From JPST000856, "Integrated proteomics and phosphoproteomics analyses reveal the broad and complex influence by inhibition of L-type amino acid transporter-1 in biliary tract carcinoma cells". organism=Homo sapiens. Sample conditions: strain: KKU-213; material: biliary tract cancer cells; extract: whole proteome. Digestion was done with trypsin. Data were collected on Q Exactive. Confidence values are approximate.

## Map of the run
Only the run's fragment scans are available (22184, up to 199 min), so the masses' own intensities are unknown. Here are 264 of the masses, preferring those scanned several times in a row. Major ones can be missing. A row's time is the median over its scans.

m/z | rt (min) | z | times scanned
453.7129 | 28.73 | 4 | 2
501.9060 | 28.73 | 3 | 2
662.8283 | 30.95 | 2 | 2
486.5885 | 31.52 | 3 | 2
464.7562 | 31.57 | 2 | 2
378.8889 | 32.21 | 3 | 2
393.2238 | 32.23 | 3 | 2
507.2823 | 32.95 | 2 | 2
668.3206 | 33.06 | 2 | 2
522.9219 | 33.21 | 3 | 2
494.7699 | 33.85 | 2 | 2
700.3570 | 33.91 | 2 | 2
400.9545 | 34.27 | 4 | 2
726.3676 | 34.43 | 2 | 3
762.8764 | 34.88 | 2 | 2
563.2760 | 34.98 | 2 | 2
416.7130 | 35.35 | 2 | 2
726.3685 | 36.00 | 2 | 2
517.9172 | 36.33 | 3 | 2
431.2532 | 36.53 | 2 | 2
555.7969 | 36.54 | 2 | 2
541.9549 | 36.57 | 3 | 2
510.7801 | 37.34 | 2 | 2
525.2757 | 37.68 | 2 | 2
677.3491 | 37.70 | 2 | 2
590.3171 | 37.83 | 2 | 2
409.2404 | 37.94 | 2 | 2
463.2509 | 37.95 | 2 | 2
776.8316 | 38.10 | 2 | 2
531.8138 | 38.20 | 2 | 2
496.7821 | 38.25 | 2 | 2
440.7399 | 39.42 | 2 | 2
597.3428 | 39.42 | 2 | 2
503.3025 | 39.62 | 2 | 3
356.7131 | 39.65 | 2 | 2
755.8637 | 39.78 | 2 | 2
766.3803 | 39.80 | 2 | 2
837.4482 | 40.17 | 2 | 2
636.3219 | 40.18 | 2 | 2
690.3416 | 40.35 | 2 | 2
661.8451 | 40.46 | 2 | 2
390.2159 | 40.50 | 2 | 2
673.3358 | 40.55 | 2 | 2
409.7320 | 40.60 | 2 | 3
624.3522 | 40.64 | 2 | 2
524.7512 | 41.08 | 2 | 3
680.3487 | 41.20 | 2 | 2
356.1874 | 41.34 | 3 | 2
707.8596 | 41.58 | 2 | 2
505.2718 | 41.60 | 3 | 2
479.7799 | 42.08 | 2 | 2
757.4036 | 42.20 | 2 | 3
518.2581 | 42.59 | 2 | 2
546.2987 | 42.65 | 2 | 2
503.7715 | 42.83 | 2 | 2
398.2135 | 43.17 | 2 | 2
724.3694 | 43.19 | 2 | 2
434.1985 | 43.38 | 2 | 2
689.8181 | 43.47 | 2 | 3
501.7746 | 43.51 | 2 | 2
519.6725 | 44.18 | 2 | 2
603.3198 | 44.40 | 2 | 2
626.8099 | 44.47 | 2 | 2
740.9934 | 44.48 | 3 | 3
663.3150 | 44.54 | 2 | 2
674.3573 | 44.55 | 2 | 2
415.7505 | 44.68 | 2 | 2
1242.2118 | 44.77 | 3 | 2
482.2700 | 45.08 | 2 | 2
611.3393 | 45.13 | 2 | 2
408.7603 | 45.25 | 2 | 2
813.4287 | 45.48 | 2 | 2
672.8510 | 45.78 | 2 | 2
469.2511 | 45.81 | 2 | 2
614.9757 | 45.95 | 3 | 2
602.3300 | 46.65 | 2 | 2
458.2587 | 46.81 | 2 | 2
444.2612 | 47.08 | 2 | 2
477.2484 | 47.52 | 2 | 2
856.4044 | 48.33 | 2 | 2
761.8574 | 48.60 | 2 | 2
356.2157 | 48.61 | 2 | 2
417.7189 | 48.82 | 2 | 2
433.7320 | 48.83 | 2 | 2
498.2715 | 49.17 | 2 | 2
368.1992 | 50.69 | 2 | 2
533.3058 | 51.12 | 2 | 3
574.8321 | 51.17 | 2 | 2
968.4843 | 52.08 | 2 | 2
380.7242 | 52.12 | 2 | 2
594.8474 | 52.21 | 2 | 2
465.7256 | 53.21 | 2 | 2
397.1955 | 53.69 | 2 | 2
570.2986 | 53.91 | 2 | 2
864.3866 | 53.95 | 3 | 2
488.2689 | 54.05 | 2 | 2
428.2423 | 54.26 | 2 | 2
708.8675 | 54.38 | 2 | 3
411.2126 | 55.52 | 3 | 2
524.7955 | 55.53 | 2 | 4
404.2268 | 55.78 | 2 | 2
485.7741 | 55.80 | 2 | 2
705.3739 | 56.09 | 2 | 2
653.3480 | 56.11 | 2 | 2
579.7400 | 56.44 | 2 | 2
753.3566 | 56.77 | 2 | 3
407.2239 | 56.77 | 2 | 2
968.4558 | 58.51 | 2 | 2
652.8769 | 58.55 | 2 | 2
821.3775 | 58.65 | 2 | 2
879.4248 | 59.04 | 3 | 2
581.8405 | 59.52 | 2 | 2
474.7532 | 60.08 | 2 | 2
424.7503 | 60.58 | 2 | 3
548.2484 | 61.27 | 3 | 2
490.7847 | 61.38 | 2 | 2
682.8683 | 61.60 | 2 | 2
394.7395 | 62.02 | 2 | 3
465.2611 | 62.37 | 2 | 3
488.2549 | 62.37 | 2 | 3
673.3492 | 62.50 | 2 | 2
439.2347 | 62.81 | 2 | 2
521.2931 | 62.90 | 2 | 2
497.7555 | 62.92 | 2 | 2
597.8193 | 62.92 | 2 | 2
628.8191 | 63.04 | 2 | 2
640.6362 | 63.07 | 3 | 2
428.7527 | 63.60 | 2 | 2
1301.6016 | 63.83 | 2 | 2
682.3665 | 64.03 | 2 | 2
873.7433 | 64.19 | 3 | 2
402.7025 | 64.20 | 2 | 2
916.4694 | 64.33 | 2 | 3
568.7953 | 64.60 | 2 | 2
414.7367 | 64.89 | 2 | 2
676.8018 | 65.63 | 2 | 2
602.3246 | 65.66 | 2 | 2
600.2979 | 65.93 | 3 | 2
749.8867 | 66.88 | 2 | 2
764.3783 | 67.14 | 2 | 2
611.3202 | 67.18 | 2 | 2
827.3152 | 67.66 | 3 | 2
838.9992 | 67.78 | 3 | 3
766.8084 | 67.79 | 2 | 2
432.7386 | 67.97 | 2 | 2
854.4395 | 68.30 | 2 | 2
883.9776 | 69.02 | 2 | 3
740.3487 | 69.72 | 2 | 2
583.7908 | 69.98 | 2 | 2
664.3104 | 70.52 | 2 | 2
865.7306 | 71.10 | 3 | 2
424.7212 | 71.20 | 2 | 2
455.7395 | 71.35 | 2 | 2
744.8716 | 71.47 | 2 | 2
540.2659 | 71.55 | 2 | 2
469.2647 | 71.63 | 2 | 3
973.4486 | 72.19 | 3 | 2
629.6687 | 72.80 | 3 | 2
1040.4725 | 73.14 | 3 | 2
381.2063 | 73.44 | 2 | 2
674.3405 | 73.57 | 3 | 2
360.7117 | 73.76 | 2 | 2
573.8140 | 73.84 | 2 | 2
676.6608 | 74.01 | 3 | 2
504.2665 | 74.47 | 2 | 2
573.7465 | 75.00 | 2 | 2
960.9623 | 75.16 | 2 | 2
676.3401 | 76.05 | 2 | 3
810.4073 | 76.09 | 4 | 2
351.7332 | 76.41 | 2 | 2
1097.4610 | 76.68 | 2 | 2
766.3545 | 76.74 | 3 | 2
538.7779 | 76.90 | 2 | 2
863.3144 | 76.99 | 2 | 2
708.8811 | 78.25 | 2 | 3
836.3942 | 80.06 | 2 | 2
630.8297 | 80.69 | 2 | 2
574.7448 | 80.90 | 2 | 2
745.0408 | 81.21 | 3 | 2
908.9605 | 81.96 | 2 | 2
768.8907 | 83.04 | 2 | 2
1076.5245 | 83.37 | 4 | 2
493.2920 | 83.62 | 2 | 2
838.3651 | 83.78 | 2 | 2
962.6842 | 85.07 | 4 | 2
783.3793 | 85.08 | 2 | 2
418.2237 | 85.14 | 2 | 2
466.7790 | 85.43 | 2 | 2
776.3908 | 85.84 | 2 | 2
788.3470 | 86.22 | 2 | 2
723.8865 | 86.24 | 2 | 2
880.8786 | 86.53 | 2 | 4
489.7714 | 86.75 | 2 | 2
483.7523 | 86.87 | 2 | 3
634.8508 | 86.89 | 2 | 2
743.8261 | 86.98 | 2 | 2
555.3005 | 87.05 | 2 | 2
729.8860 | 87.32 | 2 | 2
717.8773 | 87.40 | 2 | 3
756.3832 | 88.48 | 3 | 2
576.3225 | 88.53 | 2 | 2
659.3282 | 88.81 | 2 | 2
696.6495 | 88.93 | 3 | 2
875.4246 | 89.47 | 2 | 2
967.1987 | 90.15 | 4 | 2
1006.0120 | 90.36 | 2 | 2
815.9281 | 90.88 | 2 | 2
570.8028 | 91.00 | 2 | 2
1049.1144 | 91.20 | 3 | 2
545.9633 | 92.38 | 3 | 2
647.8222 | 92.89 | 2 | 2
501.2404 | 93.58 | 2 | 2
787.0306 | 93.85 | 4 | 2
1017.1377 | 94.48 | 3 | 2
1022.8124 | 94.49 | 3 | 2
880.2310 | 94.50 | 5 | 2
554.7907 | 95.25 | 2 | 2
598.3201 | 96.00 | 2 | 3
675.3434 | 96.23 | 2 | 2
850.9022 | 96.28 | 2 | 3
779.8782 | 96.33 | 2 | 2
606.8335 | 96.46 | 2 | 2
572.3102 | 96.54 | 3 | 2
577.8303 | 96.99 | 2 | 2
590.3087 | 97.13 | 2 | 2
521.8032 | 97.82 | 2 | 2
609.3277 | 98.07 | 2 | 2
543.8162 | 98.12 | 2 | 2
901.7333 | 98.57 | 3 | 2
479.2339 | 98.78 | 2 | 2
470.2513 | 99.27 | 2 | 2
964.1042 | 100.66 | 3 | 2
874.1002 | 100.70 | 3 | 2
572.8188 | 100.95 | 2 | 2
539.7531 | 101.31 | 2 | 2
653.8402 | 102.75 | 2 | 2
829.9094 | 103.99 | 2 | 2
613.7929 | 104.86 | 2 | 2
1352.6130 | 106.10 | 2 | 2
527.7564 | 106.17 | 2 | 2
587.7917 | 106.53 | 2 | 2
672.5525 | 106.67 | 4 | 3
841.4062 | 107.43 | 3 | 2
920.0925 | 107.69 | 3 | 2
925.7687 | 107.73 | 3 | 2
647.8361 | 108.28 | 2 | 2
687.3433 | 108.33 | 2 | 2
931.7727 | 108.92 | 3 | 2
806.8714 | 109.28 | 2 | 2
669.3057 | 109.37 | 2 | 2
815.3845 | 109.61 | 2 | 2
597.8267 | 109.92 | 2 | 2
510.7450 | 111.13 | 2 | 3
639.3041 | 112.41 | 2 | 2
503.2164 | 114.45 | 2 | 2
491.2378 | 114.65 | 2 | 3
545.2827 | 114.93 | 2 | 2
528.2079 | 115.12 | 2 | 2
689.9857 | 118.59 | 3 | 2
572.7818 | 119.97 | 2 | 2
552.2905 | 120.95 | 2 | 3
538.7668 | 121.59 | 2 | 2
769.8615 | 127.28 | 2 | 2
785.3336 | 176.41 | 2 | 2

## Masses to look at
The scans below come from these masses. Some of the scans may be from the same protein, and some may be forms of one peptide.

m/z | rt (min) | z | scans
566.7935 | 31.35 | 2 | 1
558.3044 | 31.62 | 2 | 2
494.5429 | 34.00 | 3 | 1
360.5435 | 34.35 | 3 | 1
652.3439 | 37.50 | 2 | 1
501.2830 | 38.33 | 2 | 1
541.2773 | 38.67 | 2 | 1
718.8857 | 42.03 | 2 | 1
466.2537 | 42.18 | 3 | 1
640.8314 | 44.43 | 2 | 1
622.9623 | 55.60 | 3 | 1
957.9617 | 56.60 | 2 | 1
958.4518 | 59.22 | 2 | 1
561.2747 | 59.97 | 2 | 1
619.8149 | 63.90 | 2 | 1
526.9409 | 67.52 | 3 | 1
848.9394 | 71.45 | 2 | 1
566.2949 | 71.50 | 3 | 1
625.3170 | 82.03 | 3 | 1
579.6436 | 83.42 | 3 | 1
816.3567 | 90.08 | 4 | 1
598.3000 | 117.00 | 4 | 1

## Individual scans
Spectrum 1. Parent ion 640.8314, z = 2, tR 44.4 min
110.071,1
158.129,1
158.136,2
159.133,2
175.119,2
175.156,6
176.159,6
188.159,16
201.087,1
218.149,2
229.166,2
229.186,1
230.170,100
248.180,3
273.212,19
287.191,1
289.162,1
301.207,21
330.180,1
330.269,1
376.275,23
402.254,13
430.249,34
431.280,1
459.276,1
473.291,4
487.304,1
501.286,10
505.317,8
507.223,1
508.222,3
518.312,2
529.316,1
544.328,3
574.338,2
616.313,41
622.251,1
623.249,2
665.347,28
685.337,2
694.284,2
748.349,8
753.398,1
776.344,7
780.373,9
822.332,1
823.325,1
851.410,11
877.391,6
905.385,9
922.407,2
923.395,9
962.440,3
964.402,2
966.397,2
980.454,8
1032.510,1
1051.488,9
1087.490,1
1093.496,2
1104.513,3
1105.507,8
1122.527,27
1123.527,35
Fragment matches: {"376.275": "y1", "505.317": "y2", "665.347": "y3", "780.373": "y4", "851.410": "y5", "980.454": "y6", "301.207": "b1", "430.249": "b2", "501.286": "b3", "616.313": "b4", "776.344": "b5", "905.385": "b6", "487.304": "y2-H2O", "962.440": "y6-H2O", "273.212": "a1", "402.254": "a2", "473.291": "a3", "748.349": "a5", "877.391": "a6", "201.087": "internal EA", "230.170": "whole tag"}
Candidate peptides:
  (+229.16)-AEADC(+57.02)EK(+229.16) - very high
Source protein: Rac GTPase-activating protein 1 (RACGAP1, Q9H0H5)

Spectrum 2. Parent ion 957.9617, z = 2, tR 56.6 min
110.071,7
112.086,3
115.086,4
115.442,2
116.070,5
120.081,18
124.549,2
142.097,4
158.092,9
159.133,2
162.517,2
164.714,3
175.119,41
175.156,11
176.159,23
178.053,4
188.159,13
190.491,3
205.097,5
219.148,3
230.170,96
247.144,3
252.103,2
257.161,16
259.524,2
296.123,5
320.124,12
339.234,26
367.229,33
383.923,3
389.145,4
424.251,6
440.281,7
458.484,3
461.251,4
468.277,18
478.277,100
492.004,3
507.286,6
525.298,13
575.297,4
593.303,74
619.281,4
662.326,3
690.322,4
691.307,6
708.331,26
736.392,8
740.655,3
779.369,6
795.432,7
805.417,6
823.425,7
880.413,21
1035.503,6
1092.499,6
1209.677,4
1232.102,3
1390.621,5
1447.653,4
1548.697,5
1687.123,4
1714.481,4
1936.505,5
Fragment matches: {"175.119": "y1", "478.277": "y4", "593.303": "y5", "708.331": "y6", "779.369": "y7", "880.413": "y8", "1092.499": "y10", "1390.621": "y13", "1447.653": "y14", "1548.697": "y15", "367.229": "b1", "468.277": "b2", "525.298": "b3", "736.392": "b5", "823.425": "b6", "1035.503": "b8", "158.092": "y1-NH3", "257.161": "y2-NH3", "461.251": "y4-NH3", "575.297": "y5-H2O", "690.322": "y6-H2O", "691.307": "y6-NH3", "507.286": "b3-H2O", "805.417": "b6-H2O", "339.234": "a1", "440.281": "a2", "795.432": "a6", "205.097": "internal GF", "219.148": "internal FV-CO", "247.144": "internal FV", "320.124": "internal DGF", "110.071": "imm(H)", "112.086": "imm(R-NH3)", "120.081": "imm(F)", "230.170": "whole tag"}
Candidate peptides:
  (+229.16)-HTGPNSPDTAN(+0.98)DGFVR - very high
Source protein: Heterogeneous nuclear ribonucleoprotein H (HNRNPH1, P31943) (or a close relative)

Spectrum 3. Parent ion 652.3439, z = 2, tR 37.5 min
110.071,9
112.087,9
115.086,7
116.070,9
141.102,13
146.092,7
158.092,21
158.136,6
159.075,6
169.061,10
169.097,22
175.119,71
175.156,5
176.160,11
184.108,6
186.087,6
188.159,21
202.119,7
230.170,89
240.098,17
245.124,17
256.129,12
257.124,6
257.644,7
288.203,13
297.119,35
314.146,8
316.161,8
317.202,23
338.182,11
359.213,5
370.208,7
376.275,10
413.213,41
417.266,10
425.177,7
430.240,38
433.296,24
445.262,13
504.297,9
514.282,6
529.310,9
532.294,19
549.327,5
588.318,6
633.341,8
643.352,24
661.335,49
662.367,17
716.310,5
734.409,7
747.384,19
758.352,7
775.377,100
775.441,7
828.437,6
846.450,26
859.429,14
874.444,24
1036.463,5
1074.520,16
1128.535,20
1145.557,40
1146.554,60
Fragment matches: {"175.119": "y1", "430.240": "y4", "529.310": "y5", "643.352": "y6", "859.429": "y8", "317.202": "b1", "445.262": "b2", "532.294": "b3", "661.335": "b4", "775.377": "b5", "874.444": "b6", "158.092": "y1-NH3", "245.124": "y2-NH3", "316.161": "y3-NH3", "413.213": "y4-NH3", "514.282": "b3-H2O", "758.352": "b5-NH3", "417.266": "a2", "504.297": "a3", "633.341": "a4", "747.384": "a5", "846.450": "a6", "141.102": "internal PA-CO", "159.075": "internal AS", "169.097": "internal PA", "256.129": "internal PAS", "112.087": "imm(R-NH3)", "230.170": "whole tag"}
Candidate peptides:
  (+229.16)-SQSENVPASR - very high
Source protein: Zinc finger protein 292 (ZNF292, O60281)

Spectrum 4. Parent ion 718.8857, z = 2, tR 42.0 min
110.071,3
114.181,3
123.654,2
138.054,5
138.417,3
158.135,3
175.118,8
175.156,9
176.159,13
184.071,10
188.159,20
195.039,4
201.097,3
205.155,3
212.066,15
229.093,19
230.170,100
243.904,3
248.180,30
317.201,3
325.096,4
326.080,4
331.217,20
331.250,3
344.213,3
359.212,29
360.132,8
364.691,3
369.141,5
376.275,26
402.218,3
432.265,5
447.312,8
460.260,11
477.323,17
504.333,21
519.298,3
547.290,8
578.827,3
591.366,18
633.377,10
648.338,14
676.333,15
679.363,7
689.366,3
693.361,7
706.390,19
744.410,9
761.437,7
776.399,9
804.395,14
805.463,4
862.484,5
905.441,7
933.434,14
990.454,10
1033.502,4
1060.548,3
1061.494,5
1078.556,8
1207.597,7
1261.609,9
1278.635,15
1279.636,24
Fragment matches: {"376.275": "y1", "447.312": "y2", "504.333": "y3", "633.377": "y4", "761.437": "y5", "1078.556": "y8", "359.212": "b1", "460.260": "b2", "547.290": "b3", "676.333": "b4", "804.395": "b5", "933.434": "b6", "990.454": "b7", "1061.494": "b8", "744.410": "y5-NH3", "1060.548": "y8-H2O", "331.217": "a1", "432.265": "a2", "519.298": "a3", "648.338": "a4", "776.399": "a5", "905.441": "a6", "1033.502": "a8", "230.170": "whole tag"}
Candidate peptides:
  (+229.16)-ETSEQEGAK(+229.16) - very high
Source protein: Zinc finger protein 292 (ZNF292, O60281)

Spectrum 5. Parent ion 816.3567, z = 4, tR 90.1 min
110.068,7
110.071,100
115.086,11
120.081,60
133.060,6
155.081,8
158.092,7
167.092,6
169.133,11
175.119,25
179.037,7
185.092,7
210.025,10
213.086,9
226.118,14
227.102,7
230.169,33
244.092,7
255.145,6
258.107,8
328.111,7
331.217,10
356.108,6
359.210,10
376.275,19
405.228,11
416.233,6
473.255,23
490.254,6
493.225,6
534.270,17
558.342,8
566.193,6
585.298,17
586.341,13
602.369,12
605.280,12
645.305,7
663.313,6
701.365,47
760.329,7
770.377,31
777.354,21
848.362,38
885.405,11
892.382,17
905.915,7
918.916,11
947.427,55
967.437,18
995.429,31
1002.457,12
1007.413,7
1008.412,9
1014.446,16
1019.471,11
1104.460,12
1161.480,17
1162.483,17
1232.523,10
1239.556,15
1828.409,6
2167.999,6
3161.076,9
Fragment matches: {"175.119": "y1", "405.228": "y3", "534.270": "y4", "663.313": "y5", "777.354": "y6", "892.382": "y7", "1007.413": "y8", "1104.460": "y9", "1161.480": "y10", "1232.523": "y11", "359.210": "b1", "416.233": "b2", "473.255": "b3", "586.341": "b4", "701.365": "b5", "947.427": "b7", "918.916": "b14 2+", "158.092": "y1-NH3", "645.305": "y5-H2O", "760.329": "y6-NH3", "331.217": "a1", "558.342": "a4", "155.081": "internal GP", "185.092": "internal PD-CO", "213.086": "internal PD", "226.118": "internal AGP", "244.092": "internal NE", "258.107": "internal QE", "328.111": "internal PDD", "110.071": "imm(H)", "120.081": "imm(F)", "230.169": "whole tag", "1008.412": "y8 M+1", "1162.483": "y10 M+1"}
Candidate peptides:
  (+229.16)-EGGIDMDAFQEREEGHAGPDDNEEVMR - high
Source protein: General transcription factor IIE subunit 1 (GTF2E1, P29083)

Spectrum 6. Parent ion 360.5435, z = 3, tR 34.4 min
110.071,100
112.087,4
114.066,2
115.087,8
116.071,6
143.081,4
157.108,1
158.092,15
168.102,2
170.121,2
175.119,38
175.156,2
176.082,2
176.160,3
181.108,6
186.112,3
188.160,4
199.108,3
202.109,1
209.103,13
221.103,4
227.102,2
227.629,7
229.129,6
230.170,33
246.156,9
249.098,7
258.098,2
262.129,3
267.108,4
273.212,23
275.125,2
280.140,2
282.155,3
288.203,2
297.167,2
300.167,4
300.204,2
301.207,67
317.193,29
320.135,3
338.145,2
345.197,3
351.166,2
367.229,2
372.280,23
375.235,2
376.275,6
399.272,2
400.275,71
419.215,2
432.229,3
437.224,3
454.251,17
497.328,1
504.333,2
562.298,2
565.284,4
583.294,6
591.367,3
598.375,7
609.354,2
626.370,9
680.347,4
Fragment matches: {"175.119": "y1", "246.156": "y2", "317.193": "y3", "454.251": "y4", "227.629": "y4 2+", "583.294": "y5", "680.347": "y6", "301.207": "b1", "400.275": "b2", "497.328": "b3", "626.370": "b4", "157.108": "y1-H2O", "158.092": "y1-NH3", "229.129": "y2-NH3", "300.167": "y3-NH3", "437.224": "y4-NH3", "565.284": "y5-H2O", "273.212": "a1", "372.280": "a2", "598.375": "a4", "115.087": "internal AA-CO", "143.081": "internal AA", "181.108": "internal HA-CO", "199.108": "internal PE-CO", "209.103": "internal HA", "227.102": "internal PE", "249.098": "internal EH-H2O", "267.108": "internal EH", "280.140": "internal HAA", "320.135": "internal EHA-H2O", "338.145": "internal EHA", "110.071": "imm(H)", "112.087": "imm(R-NH3)", "230.170": "whole tag"}
Candidate peptides:
  (+229.16)-AVPEHAAR - very high
Source protein: Dynactin subunit 3 (DCTN3, O75935)

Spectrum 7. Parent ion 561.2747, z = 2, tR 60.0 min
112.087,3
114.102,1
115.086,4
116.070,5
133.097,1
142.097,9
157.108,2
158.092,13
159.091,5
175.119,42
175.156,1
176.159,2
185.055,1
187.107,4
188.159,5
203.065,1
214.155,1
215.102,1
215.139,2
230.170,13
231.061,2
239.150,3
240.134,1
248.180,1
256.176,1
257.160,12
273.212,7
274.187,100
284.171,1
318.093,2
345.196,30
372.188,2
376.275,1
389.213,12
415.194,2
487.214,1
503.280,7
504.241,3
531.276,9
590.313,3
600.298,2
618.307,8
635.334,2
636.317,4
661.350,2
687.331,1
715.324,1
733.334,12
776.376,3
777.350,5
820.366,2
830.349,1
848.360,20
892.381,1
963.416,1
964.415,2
Fragment matches: {"175.119": "y1", "274.187": "y2", "389.213": "y3", "504.241": "y4", "777.350": "y6", "345.196": "b1", "531.276": "b2", "618.307": "b3", "733.334": "b4", "848.360": "b5", "157.108": "y1-H2O", "158.092": "y1-NH3", "256.176": "y2-H2O", "257.160": "y2-NH3", "372.188": "y3-NH3", "487.214": "y4-NH3", "600.298": "b3-H2O", "715.324": "b4-H2O", "830.349": "b5-H2O", "503.280": "a2", "590.313": "a3", "820.366": "a5", "185.055": "internal SN(+0.98)-H2O", "187.107": "internal DV-CO", "203.065": "internal SN(+0.98)", "215.102": "internal DV", "231.061": "internal N(+0.98)D", "318.093": "internal SN(+0.98)D", "112.087": "imm(R-NH3)", "159.091": "imm(W)", "230.170": "whole tag"}
Candidate peptides:
  (+229.16)-DWSN(+0.98)DVR - very high
Source protein: DNA-dependent protein kinase catalytic subunit (PRKDC, P78527)

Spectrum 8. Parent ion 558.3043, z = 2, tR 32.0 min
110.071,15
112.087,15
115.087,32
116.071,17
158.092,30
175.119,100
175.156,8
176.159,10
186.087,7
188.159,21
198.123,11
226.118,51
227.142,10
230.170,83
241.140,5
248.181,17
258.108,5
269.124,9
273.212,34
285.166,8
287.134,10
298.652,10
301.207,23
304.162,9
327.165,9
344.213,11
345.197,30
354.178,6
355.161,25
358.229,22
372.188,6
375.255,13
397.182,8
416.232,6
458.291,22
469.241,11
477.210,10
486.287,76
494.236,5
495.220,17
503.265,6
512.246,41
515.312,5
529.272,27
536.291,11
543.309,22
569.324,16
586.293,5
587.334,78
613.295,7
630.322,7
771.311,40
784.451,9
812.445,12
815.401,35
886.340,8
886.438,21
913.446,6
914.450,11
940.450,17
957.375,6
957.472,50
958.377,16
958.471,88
Fragment matches: {"175.119": "y1", "304.162": "y2", "529.272": "y4", "630.322": "y5", "815.401": "y7", "301.207": "b1", "358.229": "b2", "486.287": "b3", "587.334": "b4", "812.445": "b6", "158.092": "y1-NH3", "287.134": "y2-NH3", "512.246": "y4-NH3", "613.295": "y5-NH3", "569.324": "b4-H2O", "273.212": "a1", "458.291": "a3", "784.451": "a6", "186.087": "internal GQ", "198.123": "internal PQ-CO", "226.118": "internal PQ", "258.108": "internal QE", "327.165": "internal QTP", "355.161": "internal PQE", "112.087": "imm(R-NH3)", "230.170": "whole tag"}
Candidate peptides:
  (+229.16)-AGQTPQER - very high
Source protein: Fatty acyl-CoA reductase 1 (FAR1, Q8WVX9)

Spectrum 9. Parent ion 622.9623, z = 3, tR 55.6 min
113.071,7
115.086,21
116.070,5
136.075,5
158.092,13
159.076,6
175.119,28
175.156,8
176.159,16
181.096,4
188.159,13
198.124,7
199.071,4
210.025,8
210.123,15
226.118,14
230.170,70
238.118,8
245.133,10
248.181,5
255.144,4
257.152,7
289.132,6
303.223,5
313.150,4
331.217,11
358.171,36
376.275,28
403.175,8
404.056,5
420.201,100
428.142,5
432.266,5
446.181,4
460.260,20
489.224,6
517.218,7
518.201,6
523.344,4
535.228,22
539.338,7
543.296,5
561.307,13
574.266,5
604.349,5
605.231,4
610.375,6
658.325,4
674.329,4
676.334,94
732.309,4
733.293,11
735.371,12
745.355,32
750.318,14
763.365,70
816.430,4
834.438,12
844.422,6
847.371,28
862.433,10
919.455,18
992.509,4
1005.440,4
Fragment matches: {"175.119": "y1", "420.201": "y4", "535.228": "y5", "750.318": "y7", "847.371": "y8", "1005.440": "y10", "331.217": "b1", "460.260": "b2", "561.307": "b3", "676.334": "b4", "763.365": "b5", "862.433": "b6", "919.455": "b7", "158.092": "y1-NH3", "289.132": "y2-NH3", "403.175": "y4-NH3", "518.201": "y5-NH3", "605.231": "y6-NH3", "732.309": "y7-H2O", "733.293": "y7-NH3", "543.296": "b3-H2O", "658.325": "b4-H2O", "745.355": "b5-H2O", "844.422": "b6-H2O", "303.223": "a1", "432.266": "a2", "735.371": "a5", "834.438": "a6", "159.076": "internal GT", "198.124": "internal PQ-CO", "226.118": "internal PQ", "313.150": "internal PQS", "230.170": "whole tag"}
Candidate peptides:
  (+229.16)-TETDSVGTPQSN(+0.98)GGMR - very high
Source protein: Rac GTPase-activating protein 1 (RACGAP1, Q9H0H5)

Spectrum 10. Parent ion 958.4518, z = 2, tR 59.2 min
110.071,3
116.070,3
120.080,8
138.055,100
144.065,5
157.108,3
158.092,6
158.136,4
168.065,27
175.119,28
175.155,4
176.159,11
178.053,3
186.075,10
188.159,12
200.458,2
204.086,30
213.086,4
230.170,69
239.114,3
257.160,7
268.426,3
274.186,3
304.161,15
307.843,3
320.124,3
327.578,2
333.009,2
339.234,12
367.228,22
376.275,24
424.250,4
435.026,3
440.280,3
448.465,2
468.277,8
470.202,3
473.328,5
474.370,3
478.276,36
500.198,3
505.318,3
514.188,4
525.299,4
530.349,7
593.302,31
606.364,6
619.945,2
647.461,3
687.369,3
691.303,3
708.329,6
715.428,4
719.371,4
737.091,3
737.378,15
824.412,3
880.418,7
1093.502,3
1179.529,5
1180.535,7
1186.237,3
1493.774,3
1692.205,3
Against scan 2, the neutral mass is about 0.98 Da heavier. Shared peaks include that scan's b1, b2, b3, y1, y4, y5, y6 and y8. Moved by the same mass: that scan's b5 to 737.378, b6 to 824.412.
Fragment matches: {"175.119": "y1", "274.186": "y2", "478.276": "y4", "593.302": "y5", "708.329": "y6", "880.418": "y8", "1179.529": "y11", "367.228": "b1", "468.277": "b2", "525.299": "b3", "737.378": "b5", "824.412": "b6", "157.108": "y1-H2O", "158.092": "y1-NH3", "257.160": "y2-NH3", "691.303": "y6-NH3", "719.371": "b5-H2O", "339.234": "a1", "440.280": "a2", "320.124": "internal DGF", "500.198": "internal PDTAN(+0.98)", "110.071": "imm(H)", "120.080": "imm(F)", "230.170": "whole tag", "1180.535": "y11 M+1"}
Candidate peptides:
  (+229.16)-HTGPN(+0.98)SPDTAN(+0.98)DGFVR - very high
Source protein: Heterogeneous nuclear ribonucleoprotein H (HNRNPH1, P31943) (or a close relative)

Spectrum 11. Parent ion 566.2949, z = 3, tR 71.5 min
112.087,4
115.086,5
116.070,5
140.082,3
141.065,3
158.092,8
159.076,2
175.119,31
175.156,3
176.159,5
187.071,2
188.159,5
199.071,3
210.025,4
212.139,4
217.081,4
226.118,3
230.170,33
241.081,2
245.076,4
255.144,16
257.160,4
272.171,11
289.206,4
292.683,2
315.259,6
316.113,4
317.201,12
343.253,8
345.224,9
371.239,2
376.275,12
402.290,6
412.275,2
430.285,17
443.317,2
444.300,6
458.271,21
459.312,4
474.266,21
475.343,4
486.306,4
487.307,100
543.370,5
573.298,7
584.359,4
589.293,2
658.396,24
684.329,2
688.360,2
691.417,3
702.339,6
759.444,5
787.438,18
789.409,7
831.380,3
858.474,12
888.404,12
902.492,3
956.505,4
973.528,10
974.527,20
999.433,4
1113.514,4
Fragment matches: {"175.119": "y1", "272.171": "y2", "371.239": "y3", "458.271": "y4", "573.298": "y5", "702.339": "y6", "831.380": "y7", "888.404": "y8", "1113.514": "y10", "317.201": "b1", "430.285": "b2", "487.307": "b3", "584.359": "b4", "158.092": "y1-NH3", "255.144": "y2-NH3", "684.329": "y6-H2O", "999.433": "y9-NH3", "412.275": "b2-H2O", "289.206": "a1", "402.290": "a2", "459.312": "a3", "159.076": "internal GE-CO", "187.071": "internal GE", "217.081": "internal ED-CO", "226.118": "internal PQ", "245.076": "internal ED", "316.113": "internal GEE", "112.087": "imm(R-NH3)", "230.170": "whole tag"}
Candidate peptides:
  (+229.16)-SLGPPQGEEDSVPR - very high
Source protein: DNA-dependent protein kinase catalytic subunit (PRKDC, P78527)
Likely also present: (+229.16)-LTVDEAVR, charge 2, m/z 566.33; its peaks: y3 345.224, b2 444.300, y4 474.266, b3 543.370, y5 589.293, b4 658.396, y6 688.360, b5 787.438, y7 789.409, b6 858.474

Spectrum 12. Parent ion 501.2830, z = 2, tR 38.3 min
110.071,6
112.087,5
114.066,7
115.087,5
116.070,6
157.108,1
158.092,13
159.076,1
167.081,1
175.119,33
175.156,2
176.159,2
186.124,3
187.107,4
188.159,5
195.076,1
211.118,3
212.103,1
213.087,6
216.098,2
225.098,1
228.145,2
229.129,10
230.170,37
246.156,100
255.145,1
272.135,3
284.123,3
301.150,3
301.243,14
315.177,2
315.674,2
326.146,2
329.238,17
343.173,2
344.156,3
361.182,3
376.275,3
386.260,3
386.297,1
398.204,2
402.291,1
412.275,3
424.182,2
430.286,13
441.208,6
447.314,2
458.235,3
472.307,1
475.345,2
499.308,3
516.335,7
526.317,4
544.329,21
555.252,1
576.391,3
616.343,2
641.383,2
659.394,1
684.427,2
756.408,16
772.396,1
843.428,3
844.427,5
Fragment matches: {"175.119": "y1", "246.156": "y2", "361.182": "y3", "458.235": "y4", "329.238": "b1", "430.286": "b2", "544.329": "b3", "641.383": "b4", "756.408": "b5", "157.108": "y1-H2O", "158.092": "y1-NH3", "228.145": "y2-H2O", "229.129": "y2-NH3", "343.173": "y3-H2O", "344.156": "y3-NH3", "441.208": "y4-NH3", "555.252": "y5-NH3", "412.275": "b2-H2O", "526.317": "b3-H2O", "301.243": "a1", "402.291": "a2", "516.335": "a3", "212.103": "internal NP", "213.087": "internal PN(+0.98)", "216.098": "internal TN", "284.123": "internal PN(+0.98)A", "112.087": "imm(R-NH3)", "230.170": "whole tag"}
Candidate peptides:
  (+229.16)-VTNPN(+0.98)AR - very high
Source protein: Large ribosomal subunit protein eL32 (RPL32, P62910)

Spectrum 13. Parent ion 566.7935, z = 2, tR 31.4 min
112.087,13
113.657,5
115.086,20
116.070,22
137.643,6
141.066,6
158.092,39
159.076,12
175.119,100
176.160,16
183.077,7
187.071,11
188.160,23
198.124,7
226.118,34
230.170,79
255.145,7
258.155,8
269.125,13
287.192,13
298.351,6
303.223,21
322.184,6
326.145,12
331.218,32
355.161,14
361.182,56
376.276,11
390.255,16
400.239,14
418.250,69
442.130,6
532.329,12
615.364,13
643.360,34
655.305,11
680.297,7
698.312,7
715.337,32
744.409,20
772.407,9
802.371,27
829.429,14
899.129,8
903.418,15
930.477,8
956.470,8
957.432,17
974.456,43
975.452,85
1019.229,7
Fragment matches: {"175.119": "y1", "361.182": "y3", "715.337": "y6", "802.371": "y7", "331.218": "b1", "418.250": "b2", "643.360": "b4", "772.407": "b5", "829.429": "b6", "158.092": "y1-NH3", "698.312": "y6-NH3", "400.239": "b2-H2O", "303.223": "a1", "390.255": "a2", "615.364": "a4", "744.409": "a5", "159.076": "internal EG-CO", "187.071": "internal EG", "198.124": "internal PQ-CO", "226.118": "internal PQ", "355.161": "internal PQE", "112.087": "imm(R-NH3)", "230.170": "whole tag"}
Candidate peptides:
  (+229.16)-TSPQEGER - very high
Source protein: DNA-dependent protein kinase catalytic subunit (PRKDC, P78527)

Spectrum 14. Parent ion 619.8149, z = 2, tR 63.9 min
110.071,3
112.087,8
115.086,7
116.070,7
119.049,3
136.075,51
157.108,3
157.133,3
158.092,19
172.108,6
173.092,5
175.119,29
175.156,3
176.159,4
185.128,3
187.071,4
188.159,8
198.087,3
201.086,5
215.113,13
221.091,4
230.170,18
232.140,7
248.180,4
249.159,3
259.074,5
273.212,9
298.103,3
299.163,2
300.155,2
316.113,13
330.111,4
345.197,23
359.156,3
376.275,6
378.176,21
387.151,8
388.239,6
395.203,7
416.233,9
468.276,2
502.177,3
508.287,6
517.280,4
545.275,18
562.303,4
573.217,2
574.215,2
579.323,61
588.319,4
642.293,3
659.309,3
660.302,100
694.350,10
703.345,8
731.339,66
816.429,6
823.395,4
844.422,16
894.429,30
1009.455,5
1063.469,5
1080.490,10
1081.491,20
Fragment matches: {"175.119": "y1", "232.140": "y2", "395.203": "y3", "508.287": "y4", "579.323": "y5", "694.350": "y6", "823.395": "y7", "894.429": "y8", "345.197": "b1", "416.233": "b2", "545.275": "b3", "660.302": "b4", "731.339": "b5", "844.422": "b6", "157.108": "y1-H2O", "158.092": "y1-NH3", "215.113": "y2-NH3", "378.176": "y3-NH3", "562.303": "y5-NH3", "642.293": "b4-H2O", "388.239": "a2", "517.280": "a3", "703.345": "a5", "816.429": "a6", "157.133": "internal AI-CO", "173.092": "internal AE-CO", "185.128": "internal AI", "187.071": "internal DA", "201.086": "internal AE", "221.091": "internal YG", "298.103": "internal AED-H2O", "300.155": "internal DAI", "316.113": "internal AED", "387.151": "internal AEDA", "112.087": "imm(R-NH3)", "136.075": "imm(Y)", "230.170": "whole tag"}
Candidate peptides:
  (+229.16)-DAEDAIYGR - very high
Source protein: Serine/arginine-rich splicing factor 9 (SRSF9, Q13242)

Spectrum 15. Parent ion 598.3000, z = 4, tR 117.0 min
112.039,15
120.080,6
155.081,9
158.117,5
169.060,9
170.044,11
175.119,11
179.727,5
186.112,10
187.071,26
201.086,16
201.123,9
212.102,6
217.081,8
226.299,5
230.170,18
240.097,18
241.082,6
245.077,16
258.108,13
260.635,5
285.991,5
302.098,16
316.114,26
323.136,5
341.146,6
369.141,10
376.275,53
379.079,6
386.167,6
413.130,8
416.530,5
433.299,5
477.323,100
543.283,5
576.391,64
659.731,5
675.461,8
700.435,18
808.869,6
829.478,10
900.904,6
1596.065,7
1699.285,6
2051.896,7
Fragment matches: {"376.275": "y1", "477.323": "y2", "576.391": "y3", "675.461": "y4", "187.071": "b2", "316.114": "b3", "169.060": "b2-H2O", "413.130": "b4-H2O", "201.086": "internal AE", "201.123": "internal VT", "217.081": "internal ED-CO", "240.097": "internal EQ-H2O", "245.077": "internal ED", "258.108": "internal EQ", "302.098": "internal GED", "386.167": "internal EQQ", "230.170": "whole tag"}
Candidate peptides:
  (+42.01)-SGEDEQQEQTIAEDLVVTK(+229.16) - high
Source protein: Proliferation-associated protein 2G4 (PA2G4, Q9UQ80)

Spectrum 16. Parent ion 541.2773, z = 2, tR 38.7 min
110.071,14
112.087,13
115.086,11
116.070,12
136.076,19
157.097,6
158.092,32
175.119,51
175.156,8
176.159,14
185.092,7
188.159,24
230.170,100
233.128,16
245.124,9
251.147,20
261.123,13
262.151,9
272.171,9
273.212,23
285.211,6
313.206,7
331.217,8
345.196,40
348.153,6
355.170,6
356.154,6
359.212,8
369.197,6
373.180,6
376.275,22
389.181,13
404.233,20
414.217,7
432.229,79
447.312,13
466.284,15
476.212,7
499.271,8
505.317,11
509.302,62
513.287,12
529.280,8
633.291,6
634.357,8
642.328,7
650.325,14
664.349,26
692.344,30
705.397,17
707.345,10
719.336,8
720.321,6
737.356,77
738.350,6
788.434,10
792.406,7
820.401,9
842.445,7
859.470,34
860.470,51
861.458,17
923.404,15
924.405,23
Fragment matches: {"175.119": "y1", "262.151": "y2", "650.325": "y5", "737.356": "y6", "345.196": "b1", "432.229": "b2", "529.280": "b3", "692.344": "b4", "820.401": "b5", "158.092": "y1-NH3", "245.124": "y2-NH3", "373.180": "y3-NH3", "633.291": "y5-NH3", "414.217": "b2-H2O", "404.233": "a2", "664.349": "a4", "792.406": "a5", "348.153": "internal SPY", "389.181": "internal PYQ", "476.212": "internal SPYQ", "112.087": "imm(R-NH3)", "136.076": "imm(Y)", "230.170": "whole tag"}
Candidate peptides:
  (+229.16)-DSPYQSR - very high
Source protein: Serine/arginine-rich splicing factor 9 (SRSF9, Q13242)

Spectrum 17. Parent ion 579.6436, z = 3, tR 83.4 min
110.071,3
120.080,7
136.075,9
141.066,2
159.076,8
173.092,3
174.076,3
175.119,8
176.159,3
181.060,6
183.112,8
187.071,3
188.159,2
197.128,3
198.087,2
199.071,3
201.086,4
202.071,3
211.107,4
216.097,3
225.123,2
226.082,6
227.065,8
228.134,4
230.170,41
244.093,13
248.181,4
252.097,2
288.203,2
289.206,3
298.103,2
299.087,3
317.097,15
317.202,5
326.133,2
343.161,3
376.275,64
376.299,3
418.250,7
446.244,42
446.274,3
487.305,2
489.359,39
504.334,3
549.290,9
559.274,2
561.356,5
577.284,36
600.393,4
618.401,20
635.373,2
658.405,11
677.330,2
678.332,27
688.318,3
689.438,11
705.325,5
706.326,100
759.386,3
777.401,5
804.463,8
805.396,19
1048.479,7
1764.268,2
Fragment matches: {"376.275": "y1", "489.359": "y2", "618.401": "y3", "689.438": "y4", "804.463": "y5", "317.202": "b1", "446.244": "b2", "577.284": "b3", "706.326": "b4", "805.396": "b5", "1048.479": "b7", "600.393": "y3-H2O", "559.274": "b3-H2O", "688.318": "b4-H2O", "289.206": "a1", "418.250": "a2", "549.290": "a3", "678.332": "a4", "777.401": "a5", "159.076": "internal DA-CO", "173.092": "internal AE-CO", "187.071": "internal DA", "201.086": "internal AE", "216.097": "internal QD-CO", "228.134": "internal VQ", "244.093": "internal QD", "343.161": "internal VQD", "230.170": "whole tag"}
Candidate peptides:
  (+229.16)-SEMEVQDAELK(+229.16) - very high
Source protein: Proliferation-associated protein 2G4 (PA2G4, Q9UQ80)

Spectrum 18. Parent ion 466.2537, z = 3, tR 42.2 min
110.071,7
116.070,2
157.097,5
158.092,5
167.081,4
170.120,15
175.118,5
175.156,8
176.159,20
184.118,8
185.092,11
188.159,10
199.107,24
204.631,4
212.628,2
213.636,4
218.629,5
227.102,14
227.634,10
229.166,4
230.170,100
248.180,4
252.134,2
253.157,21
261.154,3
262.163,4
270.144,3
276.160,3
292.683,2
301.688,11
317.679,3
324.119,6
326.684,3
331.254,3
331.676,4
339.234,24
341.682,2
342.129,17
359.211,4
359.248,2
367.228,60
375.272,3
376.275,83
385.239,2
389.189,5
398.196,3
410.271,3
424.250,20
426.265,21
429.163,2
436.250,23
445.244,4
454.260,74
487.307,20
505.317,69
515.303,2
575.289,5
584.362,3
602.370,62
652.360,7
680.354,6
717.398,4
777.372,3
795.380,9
Fragment matches: {"376.275": "y1", "505.317": "y2", "602.370": "y3", "301.688": "y3 2+", "717.398": "y4", "367.228": "b1", "184.118": "b1 2+", "454.260": "b2", "227.634": "b2 2+", "276.160": "b3 2+", "680.354": "b4", "795.380": "b5", "398.196": "b5 2+", "359.248": "y1-NH3", "487.307": "y2-H2O", "584.362": "y3-H2O", "292.683": "y3-H2O 2+", "436.250": "b2-H2O", "218.629": "b2-H2O 2+", "331.676": "b4-H2O 2+", "777.372": "b5-H2O", "389.189": "b5-H2O 2+", "339.234": "a1", "426.265": "a2", "652.360": "a4", "157.097": "internal SP-CO", "167.081": "internal SP-H2O", "185.092": "internal SP", "199.107": "internal PE-CO", "227.102": "internal PE", "324.119": "internal PED-H2O", "342.129": "internal PED", "429.163": "internal SPED", "110.071": "imm(H)", "230.170": "whole tag"}
Candidate peptides:
  (+229.16)-HSPEDPEK(+229.16) - very high
Source protein: DNA-dependent protein kinase catalytic subunit (PRKDC, P78527)

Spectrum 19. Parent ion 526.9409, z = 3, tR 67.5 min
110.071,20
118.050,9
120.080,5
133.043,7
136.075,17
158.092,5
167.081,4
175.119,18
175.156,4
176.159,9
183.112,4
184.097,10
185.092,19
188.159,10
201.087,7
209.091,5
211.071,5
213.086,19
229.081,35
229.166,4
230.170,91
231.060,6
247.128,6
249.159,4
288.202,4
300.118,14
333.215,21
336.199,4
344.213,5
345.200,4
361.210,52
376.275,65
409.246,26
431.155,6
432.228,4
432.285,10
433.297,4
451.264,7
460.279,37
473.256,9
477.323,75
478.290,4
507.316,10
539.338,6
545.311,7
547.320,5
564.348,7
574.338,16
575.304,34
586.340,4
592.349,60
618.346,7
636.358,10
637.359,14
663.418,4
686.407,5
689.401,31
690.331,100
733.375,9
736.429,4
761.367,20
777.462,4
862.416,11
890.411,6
Fragment matches: {"376.275": "y1", "477.323": "y2", "592.349": "y3", "689.401": "y4", "361.210": "b1", "460.279": "b2", "575.304": "b3", "690.331": "b4", "761.367": "b5", "890.411": "b6", "574.338": "y3-H2O", "336.199": "y4-H2O 2+", "333.215": "a1", "432.285": "a2", "733.375": "a5", "862.416": "a6", "185.092": "internal PD-CO", "201.087": "internal AE", "213.086": "internal PD", "231.060": "internal N(+0.98)D", "230.170": "whole tag"}
Candidate peptides:
  (+229.16)-MVN(+0.98)DAEPDTK(+229.16) - very high
Source protein: ATP-dependent RNA helicase DDX18 (DDX18, Q9NVP1)

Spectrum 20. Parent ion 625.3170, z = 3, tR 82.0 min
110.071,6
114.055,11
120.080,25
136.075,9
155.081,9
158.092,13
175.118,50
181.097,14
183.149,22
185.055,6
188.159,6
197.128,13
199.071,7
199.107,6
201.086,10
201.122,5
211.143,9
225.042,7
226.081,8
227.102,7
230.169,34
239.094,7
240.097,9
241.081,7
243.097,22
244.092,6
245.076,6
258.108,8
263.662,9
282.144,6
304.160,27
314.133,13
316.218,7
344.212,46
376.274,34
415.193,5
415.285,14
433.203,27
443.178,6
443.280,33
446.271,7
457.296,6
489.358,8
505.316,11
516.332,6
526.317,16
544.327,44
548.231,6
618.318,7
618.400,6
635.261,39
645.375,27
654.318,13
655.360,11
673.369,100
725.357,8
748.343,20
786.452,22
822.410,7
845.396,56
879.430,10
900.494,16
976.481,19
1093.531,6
Fragment matches: {"175.118": "y1", "304.160": "y2", "433.203": "y3", "548.231": "y4", "635.261": "y5", "748.343": "y6", "845.396": "y7", "344.212": "b1", "443.280": "b2", "544.327": "b3", "673.369": "b4", "786.452": "b5", "900.494": "b6", "158.092": "y1-NH3", "415.193": "y3-H2O", "526.317": "b3-H2O", "655.360": "b4-H2O", "316.218": "a1", "415.285": "a2", "516.332": "a3", "645.375": "a4", "183.149": "internal PL-CO", "199.107": "internal EP-CO", "201.122": "internal VT", "211.143": "internal PL", "226.081": "internal NE-H2O", "227.102": "internal EP", "244.092": "internal NE", "245.076": "internal N(+0.98)E", "230.169": "whole tag"}
Candidate peptides:
  (+229.16)-NVTELNEPLSN(+0.98)EER - very high
Source protein: 14-3-3 protein gamma (YWHAG, P61981)

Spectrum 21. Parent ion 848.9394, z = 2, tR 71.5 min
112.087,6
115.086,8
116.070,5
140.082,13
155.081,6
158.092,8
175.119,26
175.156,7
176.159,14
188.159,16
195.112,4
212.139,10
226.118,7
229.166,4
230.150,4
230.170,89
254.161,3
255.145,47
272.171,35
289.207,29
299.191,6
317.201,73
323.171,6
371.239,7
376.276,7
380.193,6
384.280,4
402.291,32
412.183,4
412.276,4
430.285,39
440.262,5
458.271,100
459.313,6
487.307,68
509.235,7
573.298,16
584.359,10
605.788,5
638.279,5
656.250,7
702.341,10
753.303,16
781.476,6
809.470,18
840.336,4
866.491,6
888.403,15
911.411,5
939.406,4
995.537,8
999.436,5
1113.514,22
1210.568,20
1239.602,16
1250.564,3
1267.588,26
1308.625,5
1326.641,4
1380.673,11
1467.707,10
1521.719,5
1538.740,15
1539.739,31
The same neutral mass as scan 11, in a different charge state and at about the same time. Recurring here: scan 11's y1, y2, y3, y4, y5, y6, y8 and y10.
Fragment matches: {"175.119": "y1", "272.171": "y2", "371.239": "y3", "458.271": "y4", "573.298": "y5", "702.341": "y6", "888.403": "y8", "1113.514": "y10", "1210.568": "y11", "605.788": "y11 2+", "1267.588": "y12", "1380.673": "y13", "317.201": "b1", "430.285": "b2", "487.307": "b3", "584.359": "b4", "809.470": "b6", "866.491": "b7", "995.537": "b8", "1239.602": "b10", "1326.641": "b11", "158.092": "y1-NH3", "254.161": "y2-H2O", "255.145": "y2-NH3", "440.262": "y4-H2O", "999.436": "y9-NH3", "1250.564": "y12-NH3", "412.276": "b2-H2O", "1308.625": "b11-H2O", "289.207": "a1", "402.291": "a2", "459.313": "a3", "781.476": "a6", "155.081": "internal GP", "195.112": "internal PP", "226.118": "internal PQ", "323.171": "internal PPQ", "380.193": "internal GPPQ", "412.183": "internal PQGE", "509.235": "internal PPQGE", "638.279": "internal PPQGEE", "656.250": "internal PQGEED", "112.087": "imm(R-NH3)", "230.170": "whole tag"}
Candidate peptides:
  (+229.16)-SLGPPQGEEDSVPR - very high
Source protein: DNA-dependent protein kinase catalytic subunit (PRKDC, P78527)

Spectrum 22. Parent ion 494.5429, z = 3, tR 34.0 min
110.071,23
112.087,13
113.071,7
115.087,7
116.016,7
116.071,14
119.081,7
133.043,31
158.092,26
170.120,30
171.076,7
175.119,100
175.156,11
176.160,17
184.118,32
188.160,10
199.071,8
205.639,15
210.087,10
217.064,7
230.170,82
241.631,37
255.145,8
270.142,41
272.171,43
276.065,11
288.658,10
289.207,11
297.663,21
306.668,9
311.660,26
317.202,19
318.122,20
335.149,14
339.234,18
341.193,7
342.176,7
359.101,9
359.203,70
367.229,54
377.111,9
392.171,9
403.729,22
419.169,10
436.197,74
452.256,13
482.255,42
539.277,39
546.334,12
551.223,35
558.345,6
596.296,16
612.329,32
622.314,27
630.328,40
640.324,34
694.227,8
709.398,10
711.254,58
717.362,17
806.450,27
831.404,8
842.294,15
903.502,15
Fragment matches: {"175.119": "y1", "335.149": "y2", "436.197": "y3", "551.223": "y4", "711.254": "y5", "842.294": "y6", "367.229": "b1", "184.118": "b1 2+", "482.255": "b2", "241.631": "b2 2+", "539.277": "b3", "270.142": "b3 2+", "640.324": "b4", "158.092": "y1-NH3", "318.122": "y2-NH3", "419.169": "y3-NH3", "210.087": "y3-NH3 2+", "694.227": "y5-NH3", "622.314": "b4-H2O", "311.660": "b4-H2O 2+", "339.234": "a1", "612.329": "a4", "276.065": "internal C(+57.02)D", "359.101": "internal C(+57.02)DT-H2O", "377.111": "internal C(+57.02)DT", "110.071": "imm(H)", "112.087": "imm(R-NH3)", "133.043": "imm(C(cam))", "230.170": "whole tag"}
Candidate peptides:
  (+229.16)-HDGTMC(+57.02)DTC(+57.02)R - very high
Source protein: E3 ubiquitin-protein ligase MIB1 (MIB1, Q86YT6)

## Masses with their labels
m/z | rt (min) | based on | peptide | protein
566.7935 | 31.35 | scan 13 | (+229.16)-TSPQEGER | PRKDC
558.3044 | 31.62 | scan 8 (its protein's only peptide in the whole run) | (+229.16)-AGQTPQER | FAR1 (rests on one peptide)
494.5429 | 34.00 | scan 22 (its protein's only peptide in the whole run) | (+229.16)-HDGTMC(+57.02)DTC(+57.02)R | MIB1 (rests on one peptide)
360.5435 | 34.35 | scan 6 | (+229.16)-AVPEHAAR | DCTN3
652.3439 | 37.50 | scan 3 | (+229.16)-SQSENVPASR | ZNF292
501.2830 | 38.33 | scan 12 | (+229.16)-VTNPN(+0.98)AR | RPL32
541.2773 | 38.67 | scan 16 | (+229.16)-DSPYQSR | SRSF9
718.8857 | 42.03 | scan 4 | (+229.16)-ETSEQEGAK(+229.16) | ZNF292
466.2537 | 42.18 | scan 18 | (+229.16)-HSPEDPEK(+229.16) | PRKDC
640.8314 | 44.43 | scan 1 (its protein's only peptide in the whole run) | (+229.16)-AEADC(+57.02)EK(+229.16) | RACGAP1 (rests on one peptide)
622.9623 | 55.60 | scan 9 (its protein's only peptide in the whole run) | (+229.16)-TETDSVGTPQSN(+0.98)GGMR | RACGAP1 (rests on one peptide)
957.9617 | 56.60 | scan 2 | (+229.16)-HTGPNSPDTAN(+0.98)DGFVR | HNRNPH1 (or a close relative)
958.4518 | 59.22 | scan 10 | (+229.16)-HTGPN(+0.98)SPDTAN(+0.98)DGFVR | HNRNPH1 (or a close relative)
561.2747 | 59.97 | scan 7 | (+229.16)-DWSN(+0.98)DVR | PRKDC
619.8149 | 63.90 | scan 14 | (+229.16)-DAEDAIYGR | SRSF9
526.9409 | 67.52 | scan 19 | (+229.16)-MVN(+0.98)DAEPDTK(+229.16) | DDX18
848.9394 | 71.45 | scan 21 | (+229.16)-SLGPPQGEEDSVPR | PRKDC
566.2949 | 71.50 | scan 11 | (+229.16)-SLGPPQGEEDSVPR | PRKDC
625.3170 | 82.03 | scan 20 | (+229.16)-NVTELNEPLSN(+0.98)EER | YWHAG
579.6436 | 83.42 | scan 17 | (+229.16)-SEMEVQDAELK(+229.16) | PA2G4
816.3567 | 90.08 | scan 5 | (+229.16)-EGGIDMDAFQEREEGHAGPDDNEEVMR | GTF2E1
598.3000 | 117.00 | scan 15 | (+42.01)-SGEDEQQEQTIAEDLVVTK(+229.16) | PA2G4

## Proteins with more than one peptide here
- Scans 1 and 9: 2 peptides of Rac GTPase-activating protein 1 (RACGAP1, Q9H0H5). These scans cover residues 89-95 and 270-285 of its 632 residues.
- Scans 3 and 4: 2 peptides of Zinc finger protein 292 (ZNF292, O60281). These scans cover residues 1992-2001 and 2437-2445 of its 2723 residues.
- Scans 7, 11, 13, 18 and 21: 4 peptides of DNA-dependent protein kinase catalytic subunit (PRKDC, P78527). These scans cover residues 693-700, 1322-1329, 2107-2120 and 3587-3593 of its 4128 residues.
- Scans 14 and 16: 2 peptides of Serine/arginine-rich splicing factor 9 (SRSF9, Q13242). These scans cover residues 64-72 and 203-209 of its 221 residues.
- Scans 15 and 17: 2 peptides of Proliferation-associated protein 2G4 (PA2G4, Q9UQ80). These scans cover residues 2-20 and 345-355 of its 394 residues.